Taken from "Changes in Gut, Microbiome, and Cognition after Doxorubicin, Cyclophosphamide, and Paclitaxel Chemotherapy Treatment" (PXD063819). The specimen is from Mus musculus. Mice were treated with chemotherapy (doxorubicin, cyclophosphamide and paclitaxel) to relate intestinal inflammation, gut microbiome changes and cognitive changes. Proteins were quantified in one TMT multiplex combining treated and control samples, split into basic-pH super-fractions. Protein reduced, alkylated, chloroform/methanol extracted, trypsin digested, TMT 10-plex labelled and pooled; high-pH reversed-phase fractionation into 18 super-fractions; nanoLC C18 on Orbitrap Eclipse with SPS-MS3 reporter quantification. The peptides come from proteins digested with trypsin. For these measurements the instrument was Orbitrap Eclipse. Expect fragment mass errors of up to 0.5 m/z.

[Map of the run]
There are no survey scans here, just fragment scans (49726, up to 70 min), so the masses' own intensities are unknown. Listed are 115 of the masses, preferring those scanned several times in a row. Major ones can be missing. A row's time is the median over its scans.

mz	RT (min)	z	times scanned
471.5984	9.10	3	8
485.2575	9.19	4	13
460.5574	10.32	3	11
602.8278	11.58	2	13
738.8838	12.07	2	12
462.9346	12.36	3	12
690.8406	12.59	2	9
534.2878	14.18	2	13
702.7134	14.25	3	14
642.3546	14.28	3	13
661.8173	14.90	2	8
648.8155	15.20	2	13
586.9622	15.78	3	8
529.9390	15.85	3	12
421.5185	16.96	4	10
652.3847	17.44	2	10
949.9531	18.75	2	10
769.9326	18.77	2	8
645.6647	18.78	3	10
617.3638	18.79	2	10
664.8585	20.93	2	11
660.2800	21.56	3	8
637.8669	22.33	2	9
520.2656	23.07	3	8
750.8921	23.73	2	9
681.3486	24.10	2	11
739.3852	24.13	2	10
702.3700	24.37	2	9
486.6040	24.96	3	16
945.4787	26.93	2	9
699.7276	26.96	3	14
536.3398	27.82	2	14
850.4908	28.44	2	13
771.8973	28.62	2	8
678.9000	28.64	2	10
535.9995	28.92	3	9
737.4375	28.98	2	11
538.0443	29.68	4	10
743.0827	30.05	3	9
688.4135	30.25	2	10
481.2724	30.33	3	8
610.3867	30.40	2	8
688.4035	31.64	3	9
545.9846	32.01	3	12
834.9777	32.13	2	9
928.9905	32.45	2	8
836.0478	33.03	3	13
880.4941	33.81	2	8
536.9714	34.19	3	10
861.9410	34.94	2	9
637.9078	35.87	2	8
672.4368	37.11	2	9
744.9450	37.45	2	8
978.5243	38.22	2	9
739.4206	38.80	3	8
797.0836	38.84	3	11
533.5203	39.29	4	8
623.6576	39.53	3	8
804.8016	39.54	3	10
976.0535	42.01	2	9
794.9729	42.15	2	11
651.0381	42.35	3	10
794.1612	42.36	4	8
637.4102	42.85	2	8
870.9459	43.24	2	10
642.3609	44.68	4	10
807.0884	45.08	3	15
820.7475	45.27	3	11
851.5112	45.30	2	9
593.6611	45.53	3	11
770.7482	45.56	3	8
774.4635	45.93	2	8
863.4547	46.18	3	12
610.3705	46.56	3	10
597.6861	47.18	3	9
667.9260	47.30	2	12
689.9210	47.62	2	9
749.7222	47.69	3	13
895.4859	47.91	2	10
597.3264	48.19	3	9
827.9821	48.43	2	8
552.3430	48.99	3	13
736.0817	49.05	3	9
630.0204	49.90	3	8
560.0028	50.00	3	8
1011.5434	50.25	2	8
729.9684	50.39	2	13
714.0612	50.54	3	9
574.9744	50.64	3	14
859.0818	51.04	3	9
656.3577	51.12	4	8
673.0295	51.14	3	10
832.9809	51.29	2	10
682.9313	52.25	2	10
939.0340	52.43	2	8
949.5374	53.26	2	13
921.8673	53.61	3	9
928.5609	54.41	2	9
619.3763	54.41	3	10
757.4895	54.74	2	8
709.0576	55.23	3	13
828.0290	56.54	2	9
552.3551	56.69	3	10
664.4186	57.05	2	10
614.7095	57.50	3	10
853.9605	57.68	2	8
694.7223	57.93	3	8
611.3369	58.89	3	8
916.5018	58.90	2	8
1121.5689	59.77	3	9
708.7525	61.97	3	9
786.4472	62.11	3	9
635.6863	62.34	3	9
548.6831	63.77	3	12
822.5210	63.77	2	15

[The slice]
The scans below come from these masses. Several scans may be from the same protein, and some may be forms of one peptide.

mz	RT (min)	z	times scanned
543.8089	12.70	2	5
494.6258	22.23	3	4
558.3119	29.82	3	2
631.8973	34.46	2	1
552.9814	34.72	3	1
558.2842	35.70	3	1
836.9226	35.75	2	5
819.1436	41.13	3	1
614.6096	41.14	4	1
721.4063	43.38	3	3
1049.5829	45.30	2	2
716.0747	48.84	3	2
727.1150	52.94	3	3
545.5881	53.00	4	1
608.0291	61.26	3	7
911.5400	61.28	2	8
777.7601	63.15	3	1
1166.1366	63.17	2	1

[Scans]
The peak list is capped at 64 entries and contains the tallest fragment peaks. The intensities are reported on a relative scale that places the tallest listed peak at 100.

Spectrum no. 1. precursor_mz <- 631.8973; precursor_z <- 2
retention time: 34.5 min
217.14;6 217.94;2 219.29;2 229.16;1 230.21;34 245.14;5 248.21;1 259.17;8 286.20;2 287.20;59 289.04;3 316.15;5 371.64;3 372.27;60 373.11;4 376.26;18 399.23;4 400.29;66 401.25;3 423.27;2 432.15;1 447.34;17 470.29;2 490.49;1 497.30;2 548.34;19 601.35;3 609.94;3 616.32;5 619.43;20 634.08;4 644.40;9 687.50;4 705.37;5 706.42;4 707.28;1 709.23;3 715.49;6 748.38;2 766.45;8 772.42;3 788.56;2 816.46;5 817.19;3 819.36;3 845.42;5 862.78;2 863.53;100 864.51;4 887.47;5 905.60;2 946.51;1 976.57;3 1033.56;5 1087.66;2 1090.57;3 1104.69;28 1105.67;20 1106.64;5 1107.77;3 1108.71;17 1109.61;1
ID: [TMT6plex]-GIPFATAK[TMT6plex] 0.99
From: Bile salt-activated lipase (Cel, Q64285)
Peak annotations:
259.17 a1+
287.20 b1+
372.27 a2+
376.26 y1+
400.29 b2+
401.25 b2+ isotope
447.34 y2+
497.30 b3+
548.34 y3+
601.35 y4-H2O+
619.43 y4+
644.40 b4+
687.50 a5+
715.49 b5+
766.45 y5+
816.46 b6+
845.42 y6-H2O+
863.53 y6+
864.51 y6+ isotope
887.47 b7+
976.57 y7+

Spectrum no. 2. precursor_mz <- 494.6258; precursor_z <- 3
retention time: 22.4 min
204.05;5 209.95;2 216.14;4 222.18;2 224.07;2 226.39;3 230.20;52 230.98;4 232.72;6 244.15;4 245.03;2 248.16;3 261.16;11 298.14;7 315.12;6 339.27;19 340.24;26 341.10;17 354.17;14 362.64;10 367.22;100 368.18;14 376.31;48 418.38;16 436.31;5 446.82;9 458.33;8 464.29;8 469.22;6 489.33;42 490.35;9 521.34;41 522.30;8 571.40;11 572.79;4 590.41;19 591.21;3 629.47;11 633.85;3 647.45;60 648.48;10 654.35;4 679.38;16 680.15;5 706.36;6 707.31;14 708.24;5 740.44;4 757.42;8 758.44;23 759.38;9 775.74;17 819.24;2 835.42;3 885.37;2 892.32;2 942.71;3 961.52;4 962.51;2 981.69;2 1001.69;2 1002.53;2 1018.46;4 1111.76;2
ID: [TMT6plex]-HPGWQGTLK[TMT6plex] 0.99
From: Bile salt-activated lipase (Cel, Q64285)
Peak annotations:
232.72 b2++
261.16 b3++
339.27 a1+
354.17 b4++
367.22 b1+
368.18 b1+ isotope
376.31 y1+
418.38 b5++
436.31 a2+
446.82 b6++
464.29 b2+
489.33 y2+
490.35 y2+ isotope
521.34 b3+
522.30 b3+ isotope
590.41 y3+
629.47 y4-H2O+
647.45 y4+
648.48 y4+ isotope
707.31 b4+
708.24 b4+ isotope
758.44 y5-NH3+
759.38 y5-NH3+ isotope
835.42 b5+
961.52 y6+
962.51 y6+ isotope
1018.46 y7+

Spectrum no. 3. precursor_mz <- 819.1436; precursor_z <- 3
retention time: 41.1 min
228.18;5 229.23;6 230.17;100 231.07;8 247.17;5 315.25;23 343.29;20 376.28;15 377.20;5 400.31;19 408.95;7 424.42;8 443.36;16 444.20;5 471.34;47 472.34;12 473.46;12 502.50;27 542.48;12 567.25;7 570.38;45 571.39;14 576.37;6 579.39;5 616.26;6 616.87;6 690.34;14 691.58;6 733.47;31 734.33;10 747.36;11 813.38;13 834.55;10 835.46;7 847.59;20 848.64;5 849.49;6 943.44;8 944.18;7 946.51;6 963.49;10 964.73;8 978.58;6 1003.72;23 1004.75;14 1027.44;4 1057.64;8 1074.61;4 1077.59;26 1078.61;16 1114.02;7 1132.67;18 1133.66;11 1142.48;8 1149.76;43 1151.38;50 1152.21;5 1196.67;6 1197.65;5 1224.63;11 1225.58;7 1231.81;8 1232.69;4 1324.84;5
ID: [TMT6plex]-LGAVYTEGGFVEGVNK[TMT6plex]K[TMT6plex] 0.99
From: Bile salt-activated lipase (Cel, Q64285)
Peak annotations:
315.25 a1+
343.29 b1+
376.28 y1+
377.20 y1+ isotope
400.31 b2+
424.42 y3++
443.36 a3+
471.34 b3+
472.34 b3+ isotope
542.48 a4+
570.38 b4+
571.39 b4+ isotope
690.34 y8++
733.47 b5+ or y2+
813.38 precursor-H2O+++
834.55 b6+
847.59 y3+
848.64 y3+ isotope
943.44 y13++
963.49 b7+
1003.72 y5+
1004.75 y5+ isotope
1077.59 b9+
1078.61 b9+ isotope
1132.67 y6+
1133.66 y6+ isotope
1224.63 b10+
1225.58 b10+ isotope
1231.81 y7+
1232.69 y7+ isotope

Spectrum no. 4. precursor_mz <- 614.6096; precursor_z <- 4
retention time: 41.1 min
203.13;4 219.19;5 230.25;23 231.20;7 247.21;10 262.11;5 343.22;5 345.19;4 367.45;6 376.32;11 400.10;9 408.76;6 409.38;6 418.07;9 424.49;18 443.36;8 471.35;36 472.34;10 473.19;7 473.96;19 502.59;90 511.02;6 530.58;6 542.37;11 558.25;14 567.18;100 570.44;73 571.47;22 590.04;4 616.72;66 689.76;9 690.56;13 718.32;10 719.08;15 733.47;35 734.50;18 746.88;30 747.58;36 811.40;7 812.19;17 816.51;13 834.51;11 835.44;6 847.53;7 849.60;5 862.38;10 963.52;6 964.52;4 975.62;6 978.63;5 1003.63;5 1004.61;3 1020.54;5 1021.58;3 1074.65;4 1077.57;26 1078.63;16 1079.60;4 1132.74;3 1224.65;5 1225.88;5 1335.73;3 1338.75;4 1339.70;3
Same neutral mass as scan 3, in a different charge state and at about the same time. Shared peaks include scan 3's b7+, b9+, b10+, y1+, y3+, y3++, y5+ and y6+.
ID: [TMT6plex]-LGAVYTEGGFVEGVNK[TMT6plex]K[TMT6plex] 0.99
From: Bile salt-activated lipase (Cel, Q64285)
Peak annotations:
343.22 b1+
376.32 y1+
418.07 b6++
424.49 y3++
443.36 a3+
471.35 b3+
472.34 b3+ isotope
502.59 y5++
511.02 b8++
542.37 a4+
567.18 y6++
570.44 b4+
571.47 b4+ isotope
616.72 y7++
689.76 y8++
718.32 y9++ or b12-H2O++
733.47 b5+ or y2+
746.88 y10++
811.40 y11++
816.51 b6-H2O+
834.51 b6+
835.44 b6+ isotope
847.53 y3+
862.38 y12++ or b15++
963.52 b7+
964.52 b7+ isotope
1003.63 y5+
1004.61 y5+ isotope
1020.54 b8+
1021.58 b8+ isotope
1077.57 b9+
1078.63 b9+ isotope
1132.74 y6+
1224.65 b10+

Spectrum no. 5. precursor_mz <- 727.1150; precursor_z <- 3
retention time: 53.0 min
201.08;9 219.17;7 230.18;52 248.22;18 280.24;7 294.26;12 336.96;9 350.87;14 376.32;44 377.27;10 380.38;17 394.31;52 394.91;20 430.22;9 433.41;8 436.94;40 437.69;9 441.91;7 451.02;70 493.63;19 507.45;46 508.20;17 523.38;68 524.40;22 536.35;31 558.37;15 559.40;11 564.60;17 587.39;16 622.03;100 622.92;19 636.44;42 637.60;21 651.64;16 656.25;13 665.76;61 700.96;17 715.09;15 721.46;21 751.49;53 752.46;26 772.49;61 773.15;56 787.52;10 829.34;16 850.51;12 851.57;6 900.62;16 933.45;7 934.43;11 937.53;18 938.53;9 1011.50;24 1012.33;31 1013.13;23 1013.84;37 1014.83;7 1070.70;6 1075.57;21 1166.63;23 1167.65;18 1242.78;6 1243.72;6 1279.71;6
ID: [TMT6plex]-K[TMT6plex]LSLLGGDSVDIFK[TMT6plex] 0.99
From: Bile salt-activated lipase (Cel, Q64285)
Peak annotations:
294.26 b1++
350.87 b2++
376.32 y1+
377.27 y1+ isotope
394.31 b3++
441.91 b4-H2O++
451.02 b4++
507.45 b5++
523.38 y2+
524.40 y2+ isotope
536.35 b6++
564.60 b7++
587.39 b1+
622.03 b8++
636.44 y3+
637.60 y3+ isotope
665.76 b9++
715.09 b10++
721.46 precursor-H2O+++
751.49 y4+
752.46 y4+ isotope
772.49 b11++
787.52 b3+
829.34 b12++
850.51 y5+
851.57 y5+ isotope
900.62 b4+
937.53 y6+
938.53 y6+ isotope
1013.84 b5+
1014.83 b5+ isotope
1070.70 b6+
1166.63 y9+
1167.65 y9+ isotope
1242.78 b8+
1279.71 y10+

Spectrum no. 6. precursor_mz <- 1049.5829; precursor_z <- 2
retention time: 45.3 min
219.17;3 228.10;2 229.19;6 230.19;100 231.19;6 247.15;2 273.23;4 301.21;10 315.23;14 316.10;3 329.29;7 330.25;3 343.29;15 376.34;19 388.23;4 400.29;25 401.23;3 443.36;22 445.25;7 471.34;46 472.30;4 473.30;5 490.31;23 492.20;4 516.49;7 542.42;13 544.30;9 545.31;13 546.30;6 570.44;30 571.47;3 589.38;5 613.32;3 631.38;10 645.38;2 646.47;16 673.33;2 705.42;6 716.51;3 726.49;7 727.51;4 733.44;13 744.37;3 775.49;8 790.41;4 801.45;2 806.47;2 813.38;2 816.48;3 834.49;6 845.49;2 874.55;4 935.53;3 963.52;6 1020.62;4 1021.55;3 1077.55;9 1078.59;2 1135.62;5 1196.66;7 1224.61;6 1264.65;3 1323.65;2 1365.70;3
Relative to scan 3, this peptide measures about 357.26 Da lighter. The peaks in common include that scan's b2+, b3+, b4+, b6+, b7+, b9+, b10+ and y1+. Moved by the same mass: scan 3's y3+ to 490.31 (y2+ here), y5+ to 646.47 (y4+ here), y6+ to 775.49 (y5+ here), y7+ to 874.55 (y6+ here).
ID: [TMT6plex]-LGAVYTEGGFVEGVNK[TMT6plex] 0.99
From: Bile salt-activated lipase (Cel, Q64285)
Peak annotations:
315.23 a1+
343.29 b1+
376.34 y1+
400.29 b2+
401.23 b2+ isotope
443.36 a3+
471.34 b3+
473.30 y2-NH3+
490.31 y2+
542.42 a4+
570.44 b4+
589.38 y3+
646.47 y4+
705.42 a5+
733.44 b5+
775.49 y5+
806.47 a6+
816.48 b6-H2O+
834.49 b6+
874.55 y6+
935.53 a7+
963.52 b7+
1020.62 b8+
1077.55 b9+
1135.62 y9+
1196.66 a10+
1224.61 b10+
1264.65 y10+
1323.65 b11+
1365.70 y11+

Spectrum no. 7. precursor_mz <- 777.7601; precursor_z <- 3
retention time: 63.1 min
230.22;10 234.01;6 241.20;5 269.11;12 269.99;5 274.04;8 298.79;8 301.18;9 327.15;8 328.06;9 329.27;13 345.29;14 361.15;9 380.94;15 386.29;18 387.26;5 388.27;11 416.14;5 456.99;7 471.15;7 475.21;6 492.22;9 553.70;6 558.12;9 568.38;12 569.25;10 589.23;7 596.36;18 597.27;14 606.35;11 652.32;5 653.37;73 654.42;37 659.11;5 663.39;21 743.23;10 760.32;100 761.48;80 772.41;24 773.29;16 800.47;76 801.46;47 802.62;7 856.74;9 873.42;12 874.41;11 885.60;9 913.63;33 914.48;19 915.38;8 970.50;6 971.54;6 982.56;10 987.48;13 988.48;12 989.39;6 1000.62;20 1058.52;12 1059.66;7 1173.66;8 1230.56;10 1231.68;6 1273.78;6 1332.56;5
ID: [TMT6plex]-VGPLGFLSTGDANLPGNFGLR 0.99
From: Bile salt-activated lipase (Cel, Q64285)
Peak annotations:
301.18 a1+
329.27 b1+
345.29 y3+
380.94 y7++
386.29 b2+
387.26 b2+ isotope
475.21 y4-NH3+
492.22 y4+
568.38 a4+
589.23 y5-NH3+
596.36 b4+
606.35 y5+
653.37 b5+
654.42 b5+ isotope
663.39 y6+
760.32 y7+
800.47 b6+
801.46 b6+ isotope
873.42 y8+
885.60 a7+
913.63 b7+
914.48 b7+ isotope
970.50 y9-NH3+
982.56 b8-H2O+
987.48 y9+
1000.62 b8+
1058.52 y10+
1059.66 y10+ isotope
1173.66 y11+
1230.56 y12+
1231.68 y12+ isotope
1273.78 b11+

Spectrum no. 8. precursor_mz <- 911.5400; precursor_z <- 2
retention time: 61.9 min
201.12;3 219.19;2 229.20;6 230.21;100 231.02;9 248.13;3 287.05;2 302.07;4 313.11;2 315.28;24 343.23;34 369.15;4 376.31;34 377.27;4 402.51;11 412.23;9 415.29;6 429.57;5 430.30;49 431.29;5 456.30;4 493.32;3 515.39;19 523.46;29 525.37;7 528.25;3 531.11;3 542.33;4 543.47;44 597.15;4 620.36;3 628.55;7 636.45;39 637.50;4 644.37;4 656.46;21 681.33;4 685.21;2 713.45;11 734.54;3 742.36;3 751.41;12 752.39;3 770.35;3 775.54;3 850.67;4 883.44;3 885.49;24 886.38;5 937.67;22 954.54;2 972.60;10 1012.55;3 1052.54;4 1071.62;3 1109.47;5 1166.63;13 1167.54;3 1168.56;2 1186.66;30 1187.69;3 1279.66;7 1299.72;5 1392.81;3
Compared with scan 5, the neutral mass is about 357.26 Da lighter. Shared peaks include that scan's y1+, y2+, y3+, y4+, y5+, y6+, y9+ and y10+. Shifted by that mass: that scan's b3+ to 430.30 (b2+ here), b4+ to 543.47 (b3+ here), b5+ to 656.46 (b4+ here), b6+ to 713.45 (b5+ here), b8+ to 885.49 (b7+ here).
ID: [TMT6plex]-LSLLGGDSVDIFK[TMT6plex] 0.99
From: Bile salt-activated lipase (Cel, Q64285)
Peak annotations:
315.28 a1+
343.23 b1+
376.31 y1+
377.27 y1+ isotope
412.23 b2-H2O+
430.30 b2+
431.29 b2+ isotope
515.39 a3+
523.46 y2+
525.37 b3-H2O+
543.47 b3+
628.55 a4+
636.45 y3+
637.50 y3+ isotope
656.46 b4+
713.45 b5+
751.41 y4+
752.39 y4+ isotope
850.67 y5+
885.49 b7+
886.38 b7+ isotope
937.67 y6+
954.54 b8-H2O+
972.60 b8+
1052.54 y7+
1071.62 b9+
1166.63 y9+
1167.54 y9+ isotope
1186.66 b10+
1187.69 b10+ isotope
1279.66 y10+
1299.72 b11+
1392.81 y11+

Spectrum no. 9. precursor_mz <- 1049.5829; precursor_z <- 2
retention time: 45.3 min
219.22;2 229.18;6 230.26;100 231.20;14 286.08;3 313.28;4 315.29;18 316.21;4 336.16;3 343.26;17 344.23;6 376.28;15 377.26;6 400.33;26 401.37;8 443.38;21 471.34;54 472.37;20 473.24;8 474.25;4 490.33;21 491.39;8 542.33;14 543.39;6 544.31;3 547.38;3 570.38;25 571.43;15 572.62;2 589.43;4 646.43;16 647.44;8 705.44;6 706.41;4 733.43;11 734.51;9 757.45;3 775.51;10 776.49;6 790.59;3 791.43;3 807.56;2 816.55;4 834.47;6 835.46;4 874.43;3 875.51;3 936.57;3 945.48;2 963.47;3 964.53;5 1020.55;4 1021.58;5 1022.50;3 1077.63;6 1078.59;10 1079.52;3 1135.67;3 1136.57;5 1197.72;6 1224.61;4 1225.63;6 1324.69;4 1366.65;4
Same precursor as scan 6 and at about the same time. Shared peaks include that scan's b10+, y1+, y2+, y3+, y4+, y5+, y6+ and y9+.
ID: [TMT6plex]-LGAVYTEGGFVEGVNK[TMT6plex] 0.99
From: Bile salt-activated lipase (Cel, Q64285)
Peak annotations:
315.29 a1+
343.26 b1+
376.28 y1+
377.26 y1+ isotope
400.33 b2+
401.37 b2+ isotope
443.38 a3+
471.34 b3+
472.37 b3+ isotope
490.33 y2+
491.39 y2+ isotope
542.33 a4+
570.38 b4+
589.43 y3+
646.43 y4+
647.44 y4+ isotope
705.44 a5+
733.43 b5+
757.45 y5-H2O+
775.51 y5+
776.49 y5+ isotope
816.55 b6-H2O+
834.47 b6+
874.43 y6+
945.48 b7-H2O+
963.47 b7+
1020.55 b8+
1021.58 y7+
1022.50 y7+ isotope
1077.63 b9+
1078.59 y8+
1079.52 y8+ isotope
1135.67 y9+
1224.61 b10+

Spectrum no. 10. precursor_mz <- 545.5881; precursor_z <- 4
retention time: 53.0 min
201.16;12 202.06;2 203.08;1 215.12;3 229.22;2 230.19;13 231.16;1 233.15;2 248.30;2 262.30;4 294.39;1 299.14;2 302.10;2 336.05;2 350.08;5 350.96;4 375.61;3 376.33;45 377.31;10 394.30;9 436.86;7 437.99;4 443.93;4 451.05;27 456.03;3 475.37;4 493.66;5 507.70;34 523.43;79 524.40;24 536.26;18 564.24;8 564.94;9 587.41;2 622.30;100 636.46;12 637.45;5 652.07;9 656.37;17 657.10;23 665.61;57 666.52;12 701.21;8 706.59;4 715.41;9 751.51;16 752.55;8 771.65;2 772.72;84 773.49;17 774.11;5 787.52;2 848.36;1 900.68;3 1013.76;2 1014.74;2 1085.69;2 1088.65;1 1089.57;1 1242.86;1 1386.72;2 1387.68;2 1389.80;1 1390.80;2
The same neutral mass as scan 5, at another charge and at about the same time. Recurring here: scan 5's b8++, b9++, b10++, b11++, y1+, y2+, y3+ and y4+.
ID: [TMT6plex]-K[TMT6plex]LSLLGGDSVDIFK[TMT6plex] 0.99
From: Bile salt-activated lipase (Cel, Q64285)
Peak annotations:
262.30 y2++
376.33 y1+
377.31 y1+ isotope
394.30 b3++
451.05 b4++
507.70 b5++
523.43 y2+
524.40 y2+ isotope
536.26 b6++
622.30 b8++
636.46 y3+
637.45 y3+ isotope
656.37 b9-H2O++
665.61 b9++
715.41 b10++
751.51 y4+
752.55 y4+ isotope
772.72 b11++
787.52 b3+
900.68 b4+
1013.76 b5+
1242.86 b8+

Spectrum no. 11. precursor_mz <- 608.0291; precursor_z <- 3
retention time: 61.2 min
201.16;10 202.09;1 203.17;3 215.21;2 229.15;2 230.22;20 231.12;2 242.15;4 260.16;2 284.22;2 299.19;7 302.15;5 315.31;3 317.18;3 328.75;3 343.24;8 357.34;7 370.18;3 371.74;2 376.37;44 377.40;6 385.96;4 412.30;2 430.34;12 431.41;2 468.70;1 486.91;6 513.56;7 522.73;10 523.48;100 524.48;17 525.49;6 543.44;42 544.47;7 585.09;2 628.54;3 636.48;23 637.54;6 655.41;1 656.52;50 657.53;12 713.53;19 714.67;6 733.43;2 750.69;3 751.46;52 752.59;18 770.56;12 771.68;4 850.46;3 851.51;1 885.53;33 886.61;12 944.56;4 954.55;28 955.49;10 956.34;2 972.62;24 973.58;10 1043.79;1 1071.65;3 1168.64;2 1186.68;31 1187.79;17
The same neutral mass as scan 8, at another charge. Shared peaks include scan 8's b8+, b9+, b10+, y1+, y2+, y3+, y4+ and y5+.
ID: [TMT6plex]-LSLLGGDSVDIFK[TMT6plex] 0.99
From: Bile salt-activated lipase (Cel, Q64285)
Peak annotations:
315.31 a1+
343.24 b1+
376.37 y1+
377.40 y1+ isotope
385.96 b6++
412.30 b2-H2O+
430.34 b2+
431.41 b2+ isotope
486.91 b8++
523.48 y2+
524.48 y2+ isotope
543.44 b3+
544.47 b3+ isotope
628.54 a4+
636.48 y3+
637.54 y3+ isotope
656.52 b4+
657.53 b4+ isotope
713.53 b5+
714.67 b5+ isotope
751.46 y4+
752.59 y4+ isotope
770.56 b6+
771.68 b6+ isotope
850.46 y5+
851.51 y5+ isotope
885.53 b7+
886.61 b7+ isotope
954.55 b8-H2O+
955.49 b8-H2O+ isotope
972.62 b8+
973.58 b8+ isotope
1071.65 b9+
1186.68 b10+
1187.79 b10+ isotope

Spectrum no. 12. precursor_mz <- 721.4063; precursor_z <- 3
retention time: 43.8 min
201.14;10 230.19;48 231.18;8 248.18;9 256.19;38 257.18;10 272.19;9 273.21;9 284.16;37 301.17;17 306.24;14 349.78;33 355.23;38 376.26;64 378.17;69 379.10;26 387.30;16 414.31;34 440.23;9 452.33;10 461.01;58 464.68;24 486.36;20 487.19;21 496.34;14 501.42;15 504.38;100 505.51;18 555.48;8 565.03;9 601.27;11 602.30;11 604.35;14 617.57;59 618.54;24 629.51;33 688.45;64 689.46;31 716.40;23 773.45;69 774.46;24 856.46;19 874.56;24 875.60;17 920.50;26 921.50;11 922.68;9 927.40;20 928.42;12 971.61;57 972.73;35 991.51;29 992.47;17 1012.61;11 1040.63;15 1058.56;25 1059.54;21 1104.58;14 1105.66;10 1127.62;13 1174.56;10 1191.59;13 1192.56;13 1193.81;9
ID: [TMT6plex]-AISQSGM[Oxidation]ALSPWAIQK[TMT6plex] 0.99
From: Bile salt-activated lipase (Cel, Q64285)
Peak annotations:
301.17 b1+
376.26 y1+
414.31 b2+
486.36 y2-H2O+ or y6++
496.34 b8++
501.42 b3+
504.38 y2+
505.51 y2+ isotope
617.57 y3+
618.54 y3+ isotope
629.51 b4+
688.45 y4+
689.46 y4+ isotope
716.40 b5+
773.45 b6+ or b13++
874.56 y5+
875.60 y5+ isotope
920.50 b7+
921.50 b7+ isotope
971.61 y6+
972.73 y6+ isotope
991.51 b8+
992.47 b8+ isotope
1040.63 y7-H2O+
1058.56 y7+
1059.54 y7+ isotope
1104.58 b9+
1105.66 b9+ isotope
1191.59 b10+

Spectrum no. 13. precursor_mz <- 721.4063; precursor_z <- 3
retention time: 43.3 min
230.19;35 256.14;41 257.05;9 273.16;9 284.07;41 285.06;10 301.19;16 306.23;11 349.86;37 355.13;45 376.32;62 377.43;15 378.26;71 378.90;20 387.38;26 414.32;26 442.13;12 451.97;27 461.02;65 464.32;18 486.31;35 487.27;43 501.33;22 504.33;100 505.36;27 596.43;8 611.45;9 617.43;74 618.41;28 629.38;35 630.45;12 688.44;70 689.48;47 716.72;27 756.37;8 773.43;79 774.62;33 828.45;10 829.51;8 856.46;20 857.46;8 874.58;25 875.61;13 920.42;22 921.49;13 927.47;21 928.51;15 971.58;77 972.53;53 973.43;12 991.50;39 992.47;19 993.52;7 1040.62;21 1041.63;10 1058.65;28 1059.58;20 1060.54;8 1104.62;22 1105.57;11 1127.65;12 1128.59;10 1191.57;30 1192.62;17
Same precursor as scan 12 and at about the same time. Recurring here: that scan's b10+, y1+, y2+, y3+, y4+, y5+, y6+ and y7+.
ID: [TMT6plex]-AISQSGM[Oxidation]ALSPWAIQK[TMT6plex] 0.99
From: Bile salt-activated lipase (Cel, Q64285)
Peak annotations:
273.16 a1+
301.19 b1+
376.32 y1+
377.43 y1+ isotope
387.38 b6++
414.32 b2+
486.31 y2-H2O+ or y6++
487.27 b8-H2O++ or y2-NH3+
501.33 b3+
504.33 y2+
505.36 y2+ isotope
596.43 b10++
611.45 b4-H2O+
617.43 y3+
618.41 y3+ isotope
629.38 b4+
630.45 b4+ isotope
688.44 y4+
756.37 b6-NH3+
773.43 b6+ or b13++
856.46 y5-H2O+
874.58 y5+
875.61 y5+ isotope
920.42 b7+
921.49 b7+ isotope
971.58 y6+
972.53 y6+ isotope
991.50 b8+
992.47 b8+ isotope
1040.62 y7-H2O+
1058.65 y7+
1059.58 y7+ isotope
1104.62 b9+
1105.57 b9+ isotope
1191.57 b10+
1192.62 b10+ isotope

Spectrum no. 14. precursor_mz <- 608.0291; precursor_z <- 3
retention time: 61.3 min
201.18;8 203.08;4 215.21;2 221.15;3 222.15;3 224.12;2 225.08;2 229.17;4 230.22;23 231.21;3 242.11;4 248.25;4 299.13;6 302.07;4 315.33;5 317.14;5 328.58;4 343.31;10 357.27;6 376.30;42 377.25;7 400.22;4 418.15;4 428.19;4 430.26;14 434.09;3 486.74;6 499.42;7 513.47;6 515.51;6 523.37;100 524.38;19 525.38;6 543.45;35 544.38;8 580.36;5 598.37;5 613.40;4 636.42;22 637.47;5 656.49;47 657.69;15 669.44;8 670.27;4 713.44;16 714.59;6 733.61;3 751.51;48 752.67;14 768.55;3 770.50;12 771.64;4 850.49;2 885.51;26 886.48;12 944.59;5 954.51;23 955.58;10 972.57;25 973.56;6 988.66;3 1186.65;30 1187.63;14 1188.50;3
Same precursor as scan 11 and at about the same time. The peaks in common include scan 11's b7+, b8+, b10+, y1+, y2+, y3+, y4+ and y5+.
ID: [TMT6plex]-LSLLGGDSVDIFK[TMT6plex] 0.99
From: Bile salt-activated lipase (Cel, Q64285)
Peak annotations:
315.33 a1+
343.31 b1+
376.30 y1+
377.25 y1+ isotope
430.26 b2+
523.37 y2+
524.38 y2+ isotope
543.45 b3+
544.38 b3+ isotope
636.42 y3+
637.47 y3+ isotope
656.49 b4+
657.69 b4+ isotope
713.44 b5+
714.59 b5+ isotope
751.51 y4+
752.67 y4+ isotope
770.50 b6+
771.64 b6+ isotope
850.49 y5+
885.51 b7+
886.48 b7+ isotope
954.51 b8-H2O+
955.58 b8-H2O+ isotope
972.57 b8+
973.56 b8+ isotope
1186.65 b10+
1187.63 b10+ isotope

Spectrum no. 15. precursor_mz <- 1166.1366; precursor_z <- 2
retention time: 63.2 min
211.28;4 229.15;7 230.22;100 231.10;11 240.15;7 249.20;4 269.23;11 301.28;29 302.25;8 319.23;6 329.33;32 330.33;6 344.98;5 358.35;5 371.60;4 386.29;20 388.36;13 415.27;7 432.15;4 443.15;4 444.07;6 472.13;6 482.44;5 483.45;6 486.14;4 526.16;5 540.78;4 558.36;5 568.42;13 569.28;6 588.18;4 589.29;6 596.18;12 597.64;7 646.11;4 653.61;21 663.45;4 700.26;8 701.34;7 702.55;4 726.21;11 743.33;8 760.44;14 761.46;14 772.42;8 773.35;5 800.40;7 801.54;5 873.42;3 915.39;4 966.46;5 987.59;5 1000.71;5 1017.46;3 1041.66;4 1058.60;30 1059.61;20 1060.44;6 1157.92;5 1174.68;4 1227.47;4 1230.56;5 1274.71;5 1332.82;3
The same neutral mass as scan 7, in a different charge state and at about the same time. Shared peaks include that scan's b6+, b8+, y6+, y7+, y8+, y9+, y10+ and y12+.
ID: [TMT6plex]-VGPLGFLSTGDANLPGNFGLR 0.99
From: Bile salt-activated lipase (Cel, Q64285)
Peak annotations:
301.28 a1+
329.33 b1+
358.35 a2+
386.29 b2+
483.45 b3+
568.42 a4+
589.29 y5-NH3+
596.18 b4+
653.61 b5+
663.45 y6+
743.33 y7-NH3+
760.44 y7+
772.42 a6+
800.40 b6+
873.42 y8+
987.59 y9+
1000.71 b8+
1041.66 y10-NH3+
1058.60 y10+
1059.61 y10+ isotope
1230.56 y12+

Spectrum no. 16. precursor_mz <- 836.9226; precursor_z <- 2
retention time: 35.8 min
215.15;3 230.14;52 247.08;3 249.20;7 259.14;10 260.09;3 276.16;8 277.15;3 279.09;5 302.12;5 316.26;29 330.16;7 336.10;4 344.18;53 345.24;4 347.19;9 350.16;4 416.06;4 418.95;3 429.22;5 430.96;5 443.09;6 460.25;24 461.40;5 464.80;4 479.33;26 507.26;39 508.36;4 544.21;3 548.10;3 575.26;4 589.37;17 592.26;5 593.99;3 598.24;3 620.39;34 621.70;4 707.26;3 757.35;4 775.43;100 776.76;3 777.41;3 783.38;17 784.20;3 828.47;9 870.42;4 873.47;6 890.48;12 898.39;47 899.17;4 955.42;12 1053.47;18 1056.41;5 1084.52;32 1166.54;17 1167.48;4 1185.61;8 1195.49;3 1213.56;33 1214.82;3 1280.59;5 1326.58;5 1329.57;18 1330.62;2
ID: [TMT6plex]-NYLYDGEEIATR 0.99
From: Bile salt-activated lipase (Cel, Q64285)
Peak annotations:
259.14 y2-NH3+
276.16 y2+
316.26 a1+
330.16 y3-NH3+
344.18 b1+
347.19 y3+
460.25 y4+
461.40 y4+ isotope
479.33 a2+
507.26 b2+
508.36 b2+ isotope
589.37 y5+
592.26 a3+
620.39 b3+
757.35 y7-H2O+
775.43 y7+
783.38 b4+
784.20 b4+ isotope
870.42 a5+
873.47 y8-NH3+
890.48 y8+
898.39 b5+
955.42 b6+
1053.47 y9+
1084.52 b7+
1166.54 y10+
1167.48 y10+ isotope
1185.61 a8+
1195.49 b8-H2O+
1213.56 b8+
1326.58 b9+
1329.57 y11+
1330.62 y11+ isotope

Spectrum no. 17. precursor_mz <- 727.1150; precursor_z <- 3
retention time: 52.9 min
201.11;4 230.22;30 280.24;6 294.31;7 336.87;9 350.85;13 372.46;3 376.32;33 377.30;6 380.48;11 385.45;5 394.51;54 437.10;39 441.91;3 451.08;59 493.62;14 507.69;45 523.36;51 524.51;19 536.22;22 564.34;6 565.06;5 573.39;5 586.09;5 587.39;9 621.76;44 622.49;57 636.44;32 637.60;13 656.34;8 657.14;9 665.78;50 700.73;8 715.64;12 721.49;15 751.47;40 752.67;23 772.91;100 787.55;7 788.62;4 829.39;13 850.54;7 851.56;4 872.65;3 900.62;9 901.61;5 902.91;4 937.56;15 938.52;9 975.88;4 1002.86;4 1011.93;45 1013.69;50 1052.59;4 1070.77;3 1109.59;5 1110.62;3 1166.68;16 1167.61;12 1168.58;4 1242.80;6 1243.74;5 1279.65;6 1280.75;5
Same precursor as scan 5 and at about the same time. Recurring here: scan 5's y1+, y2+, y3+, y4+, y5+, y6+, y9+ and y10+.
ID: [TMT6plex]-K[TMT6plex]LSLLGGDSVDIFK[TMT6plex] 0.99
From: Bile salt-activated lipase (Cel, Q64285)
Peak annotations:
294.31 b1++
350.85 b2++
376.32 y1+
377.30 y1+ isotope
394.51 b3++
451.08 b4++
507.69 b5++
523.36 y2+
524.51 y2+ isotope
536.22 b6++
564.34 b7++
587.39 b1+
621.76 b8++
636.44 y3+
637.60 y3+ isotope
656.34 b9-H2O++
665.78 b9++
721.49 precursor-H2O+++
751.47 y4+
752.67 y4+ isotope
772.91 b11++
787.55 b3+
788.62 b3+ isotope
829.39 b12++
850.54 y5+
851.56 y5+ isotope
872.65 a4+
900.62 b4+
901.61 b4+ isotope
937.56 y6+
938.52 y6+ isotope
1013.69 b5+
1052.59 y7+
1070.77 b6+
1109.59 y8+
1110.62 y8+ isotope
1166.68 y9+
1167.61 y9+ isotope
1242.80 b8+
1243.74 b8+ isotope
1279.65 y10+
1280.75 y10+ isotope

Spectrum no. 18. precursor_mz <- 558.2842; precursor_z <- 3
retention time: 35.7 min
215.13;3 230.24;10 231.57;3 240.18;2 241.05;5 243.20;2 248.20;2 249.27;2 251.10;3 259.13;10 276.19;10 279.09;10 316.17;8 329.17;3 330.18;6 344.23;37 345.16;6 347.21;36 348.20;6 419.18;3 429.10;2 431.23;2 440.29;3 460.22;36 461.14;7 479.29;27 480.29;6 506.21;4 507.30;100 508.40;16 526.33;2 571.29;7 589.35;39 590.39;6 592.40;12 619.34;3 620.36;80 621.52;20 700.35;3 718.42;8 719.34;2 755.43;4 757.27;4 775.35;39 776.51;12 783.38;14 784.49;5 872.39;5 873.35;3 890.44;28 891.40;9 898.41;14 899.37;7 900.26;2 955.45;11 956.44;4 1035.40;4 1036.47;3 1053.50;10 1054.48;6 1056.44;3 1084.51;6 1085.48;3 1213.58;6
The same neutral mass as scan 16, at another charge and at about the same time. The peaks in common include scan 16's b8+, y2+, y3+, y4+, y5+, y7+, y8+ and y9+.
ID: [TMT6plex]-NYLYDGEEIATR 0.99
From: Bile salt-activated lipase (Cel, Q64285)
Peak annotations:
259.13 y2-NH3+
276.19 y2+
316.17 a1+
329.17 y3-H2O+
330.18 y3-NH3+
344.23 b1+
347.21 y3+
460.22 y4+
461.14 y4+ isotope
479.29 a2+
507.30 b2+
508.40 b2+ isotope
571.29 y5-H2O+
589.35 y5+
590.39 y5+ isotope
592.40 a3+
620.36 b3+
621.52 b3+ isotope
700.35 y6-H2O+
718.42 y6+
719.34 y6+ isotope
755.43 a4+
775.35 y7+
776.51 y7+ isotope
783.38 b4+
784.49 b4+ isotope
872.39 y8-H2O+
890.44 y8+
891.40 y8+ isotope
898.41 b5+
899.37 b5+ isotope
955.45 b6+
956.44 b6+ isotope
1053.50 y9+
1054.48 y9+ isotope
1084.51 b7+
1085.48 b7+ isotope
1213.58 b8+

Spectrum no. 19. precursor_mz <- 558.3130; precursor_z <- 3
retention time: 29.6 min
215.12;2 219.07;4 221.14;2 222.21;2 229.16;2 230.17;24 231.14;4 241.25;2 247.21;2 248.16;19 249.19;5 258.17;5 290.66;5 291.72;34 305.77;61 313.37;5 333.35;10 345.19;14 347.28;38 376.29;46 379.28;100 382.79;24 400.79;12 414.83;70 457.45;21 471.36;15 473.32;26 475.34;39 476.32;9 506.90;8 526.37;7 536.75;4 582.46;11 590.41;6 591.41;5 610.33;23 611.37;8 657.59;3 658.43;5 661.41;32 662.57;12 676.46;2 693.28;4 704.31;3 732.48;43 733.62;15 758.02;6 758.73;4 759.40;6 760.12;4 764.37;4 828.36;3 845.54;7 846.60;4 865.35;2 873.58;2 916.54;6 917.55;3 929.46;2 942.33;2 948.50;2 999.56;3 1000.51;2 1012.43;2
ID: [TMT6plex]-DQHM[Oxidation]AIAWVK[TMT6plex] 0.99
From: Bile salt-activated lipase (Cel, Q64285)
Peak annotations:
305.77 b3++
345.19 b1+
376.29 y1+
379.28 b4++
414.83 b5++
471.36 b6++
473.32 b2+
475.34 y2+
476.32 y2+ isotope
506.90 b7++
582.46 a3+
610.33 b3+
611.37 b3+ isotope
661.41 y3+
662.57 y3+ isotope
732.48 y4+
733.62 y4+ isotope
828.36 b5+
845.54 y5+
846.60 y5+ isotope
916.54 y6+
917.55 y6+ isotope
1012.43 b7+

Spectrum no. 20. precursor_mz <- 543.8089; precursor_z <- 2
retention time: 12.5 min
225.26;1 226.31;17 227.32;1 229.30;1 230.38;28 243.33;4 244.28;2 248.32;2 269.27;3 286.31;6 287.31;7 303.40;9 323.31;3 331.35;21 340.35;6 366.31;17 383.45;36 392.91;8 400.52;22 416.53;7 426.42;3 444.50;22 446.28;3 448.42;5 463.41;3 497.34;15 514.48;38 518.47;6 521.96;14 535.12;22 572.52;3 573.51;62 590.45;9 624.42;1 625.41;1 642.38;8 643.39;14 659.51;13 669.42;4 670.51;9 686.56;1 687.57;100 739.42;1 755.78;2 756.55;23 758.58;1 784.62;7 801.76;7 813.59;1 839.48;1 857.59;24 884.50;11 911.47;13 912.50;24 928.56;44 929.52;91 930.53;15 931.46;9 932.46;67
ID: [TMT6plex]-TLENPQR 0.99
From: Bile salt-activated lipase (Cel, Q64285)
Peak annotations:
286.31 y2-NH3+
303.40 a1+ or y2+
331.35 b1+
400.52 y3+
416.53 a2+
426.42 b2-H2O+
444.50 b2+
497.34 y4-NH3+
514.48 y4+
535.12 precursor-H2O++
573.51 b3+
643.39 y5+
659.51 a4+
669.42 b4-H2O+
670.51 b4-NH3+
687.57 b4+
756.55 y6+
784.62 b5+

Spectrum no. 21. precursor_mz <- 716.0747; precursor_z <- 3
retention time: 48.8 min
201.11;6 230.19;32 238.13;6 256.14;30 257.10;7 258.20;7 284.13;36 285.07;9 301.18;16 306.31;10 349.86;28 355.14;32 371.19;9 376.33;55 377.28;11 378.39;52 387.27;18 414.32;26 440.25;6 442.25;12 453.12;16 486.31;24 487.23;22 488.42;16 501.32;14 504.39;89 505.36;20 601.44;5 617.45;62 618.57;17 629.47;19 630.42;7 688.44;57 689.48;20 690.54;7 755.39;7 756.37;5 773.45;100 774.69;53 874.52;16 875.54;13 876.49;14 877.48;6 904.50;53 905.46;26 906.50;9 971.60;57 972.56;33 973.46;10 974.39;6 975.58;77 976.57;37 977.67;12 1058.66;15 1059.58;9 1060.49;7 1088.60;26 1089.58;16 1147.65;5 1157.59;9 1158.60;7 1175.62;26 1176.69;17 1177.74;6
Relative to scan 12, the neutral mass is about 15.99 Da lighter. Shared peaks include scan 12's b4+, y1+, y2+, y3+, y4+, y5+, y6+ and y7+. Moved by the same mass: that scan's b7+ to 904.50, b8+ to 975.58, b9+ to 1088.60, b10+ to 1175.62.
ID: [TMT6plex]-AISQSGMALSPWAIQK[TMT6plex] 0.99
From: Bile salt-activated lipase (Cel, Q64285)
Peak annotations:
301.18 b1+
376.33 y1+
377.28 y1+ isotope
387.27 b6++
414.32 b2+
486.31 y2-H2O+ or y6++
501.32 b3+
504.39 y2+
505.36 y2+ isotope
601.44 a4+
617.45 y3+
618.57 y3+ isotope
629.47 b4+
630.42 b4+ isotope
688.44 y4+
689.48 y4+ isotope
755.39 b6-H2O+
773.45 b6+
874.52 y5+
876.49 a7+
904.50 b7+
905.46 b7+ isotope
971.60 y6+
972.56 y6+ isotope
975.58 b8+
976.57 b8+ isotope
1058.66 y7+
1059.58 y7+ isotope
1088.60 b9+
1089.58 b9+ isotope
1175.62 b10+
1176.69 b10+ isotope

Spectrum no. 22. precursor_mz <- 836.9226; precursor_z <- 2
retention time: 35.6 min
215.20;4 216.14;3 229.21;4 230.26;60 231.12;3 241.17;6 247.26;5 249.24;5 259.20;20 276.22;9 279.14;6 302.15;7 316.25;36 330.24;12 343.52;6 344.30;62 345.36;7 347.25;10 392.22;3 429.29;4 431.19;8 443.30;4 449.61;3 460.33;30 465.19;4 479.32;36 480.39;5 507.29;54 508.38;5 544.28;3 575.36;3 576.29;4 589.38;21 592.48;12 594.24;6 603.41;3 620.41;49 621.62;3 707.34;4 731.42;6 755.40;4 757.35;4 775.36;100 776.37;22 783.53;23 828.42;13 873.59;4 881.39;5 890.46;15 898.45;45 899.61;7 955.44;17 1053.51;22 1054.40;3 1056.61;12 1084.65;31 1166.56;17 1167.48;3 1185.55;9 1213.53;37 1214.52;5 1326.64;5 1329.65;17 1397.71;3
Same precursor as scan 16 and at about the same time. The peaks in common include scan 16's y3+, y4+, y5+, y7+, y8+, y9+, y10+ and y11+.
ID: [TMT6plex]-NYLYDGEEIATR 0.99
From: Bile salt-activated lipase (Cel, Q64285)
Peak annotations:
259.20 y2-NH3+
276.22 y2+
316.25 a1+
330.24 y3-NH3+
344.30 b1+
347.25 y3+
443.30 y4-NH3+
460.33 y4+
479.32 a2+
507.29 b2+
508.38 b2+ isotope
589.38 y5+
592.48 a3+
603.41 b3-NH3+
620.41 b3+
755.40 a4+
757.35 y7-H2O+
775.36 y7+
776.37 y7+ isotope
783.53 b4+
881.39 b5-NH3+
890.46 y8+
898.45 b5+
899.61 b5+ isotope
955.44 b6+
1053.51 y9+
1054.40 y9+ isotope
1056.61 a7+
1084.65 b7+
1166.56 y10+
1167.48 y10+ isotope
1185.55 a8+
1213.53 b8+
1214.52 b8+ isotope
1326.64 b9+
1329.65 y11+
1397.71 b10+

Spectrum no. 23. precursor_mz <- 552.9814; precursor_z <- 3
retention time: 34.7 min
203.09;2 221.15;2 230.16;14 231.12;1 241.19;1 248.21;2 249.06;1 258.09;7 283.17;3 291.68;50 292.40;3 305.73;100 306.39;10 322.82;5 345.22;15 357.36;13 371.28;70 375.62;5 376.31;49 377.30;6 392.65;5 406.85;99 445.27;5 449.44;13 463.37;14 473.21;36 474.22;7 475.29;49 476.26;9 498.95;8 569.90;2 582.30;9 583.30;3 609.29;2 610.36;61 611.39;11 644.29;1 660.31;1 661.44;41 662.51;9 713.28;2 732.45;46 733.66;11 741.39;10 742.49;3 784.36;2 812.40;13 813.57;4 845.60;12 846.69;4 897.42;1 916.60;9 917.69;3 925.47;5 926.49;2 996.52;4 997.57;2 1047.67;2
Against scan 19, this peptide measures about 15.99 Da lighter. The peaks in common include that scan's b3+, b3++, y1+, y2+, y3+, y4+, y5+ and y6+. Shifted by that mass, divided by the ion's charge: that scan's b4++ to 371.28, b5+ to 812.40, b5++ to 406.85, b6++ to 463.37, b7+ to 996.52.
ID: [TMT6plex]-DQHMAIAWVK[TMT6plex] 0.99
From: Bile salt-activated lipase (Cel, Q64285)
Peak annotations:
305.73 b3++
345.22 b1+
371.28 b4++
376.31 y1+
377.30 y1+ isotope
406.85 b5++
445.27 a2+
463.37 b6++
473.21 b2+
474.22 b2+ isotope
475.29 y2+
476.26 y2+ isotope
498.95 b7++
582.30 a3+
610.36 b3+
611.39 b3+ isotope
661.44 y3+
662.51 y3+ isotope
732.45 y4+
741.39 b4+
742.49 b4+ isotope
812.40 b5+
813.57 b5+ isotope
845.60 y5+
846.69 y5+ isotope
916.60 y6+
917.69 y6+ isotope
925.47 b6+
926.49 b6+ isotope
996.52 b7+
997.57 b7+ isotope
1047.67 y7+

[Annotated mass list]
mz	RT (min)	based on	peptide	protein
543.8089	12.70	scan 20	[TMT6plex]-TLENPQR	Cel
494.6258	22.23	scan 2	[TMT6plex]-HPGWQGTLK[TMT6plex]	Cel
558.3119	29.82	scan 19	[TMT6plex]-DQHM[Oxidation]AIAWVK[TMT6plex]	Cel
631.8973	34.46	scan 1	[TMT6plex]-GIPFATAK[TMT6plex]	Cel
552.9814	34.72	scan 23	[TMT6plex]-DQHMAIAWVK[TMT6plex]	Cel
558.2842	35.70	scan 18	[TMT6plex]-NYLYDGEEIATR	Cel
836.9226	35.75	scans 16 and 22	[TMT6plex]-NYLYDGEEIATR	Cel
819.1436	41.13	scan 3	[TMT6plex]-LGAVYTEGGFVEGVNK[TMT6plex]K[TMT6plex]	Cel
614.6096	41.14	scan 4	[TMT6plex]-LGAVYTEGGFVEGVNK[TMT6plex]K[TMT6plex]	Cel
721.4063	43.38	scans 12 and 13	[TMT6plex]-AISQSGM[Oxidation]ALSPWAIQK[TMT6plex]	Cel
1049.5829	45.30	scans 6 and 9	[TMT6plex]-LGAVYTEGGFVEGVNK[TMT6plex]	Cel
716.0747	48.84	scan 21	[TMT6plex]-AISQSGMALSPWAIQK[TMT6plex]	Cel
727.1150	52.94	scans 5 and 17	[TMT6plex]-K[TMT6plex]LSLLGGDSVDIFK[TMT6plex]	Cel
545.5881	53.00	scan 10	[TMT6plex]-K[TMT6plex]LSLLGGDSVDIFK[TMT6plex]	Cel
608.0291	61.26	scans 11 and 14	[TMT6plex]-LSLLGGDSVDIFK[TMT6plex]	Cel
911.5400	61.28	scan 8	[TMT6plex]-LSLLGGDSVDIFK[TMT6plex]	Cel
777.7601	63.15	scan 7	[TMT6plex]-VGPLGFLSTGDANLPGNFGLR	Cel
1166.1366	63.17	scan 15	[TMT6plex]-VGPLGFLSTGDANLPGNFGLR	Cel

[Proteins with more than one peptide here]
- Scans 1, 2, 3, 4, 5, 6, 7, 8, 9, 10, 11, 12, 13, 14, 15, 16, 17, 18, 19, 20, 21, 22 and 23: 11 peptides of Bile salt-activated lipase (Cel, Q64285). These scans cover residues 23-76, 142-153, 165-195 and 236-251 of its 599 residues.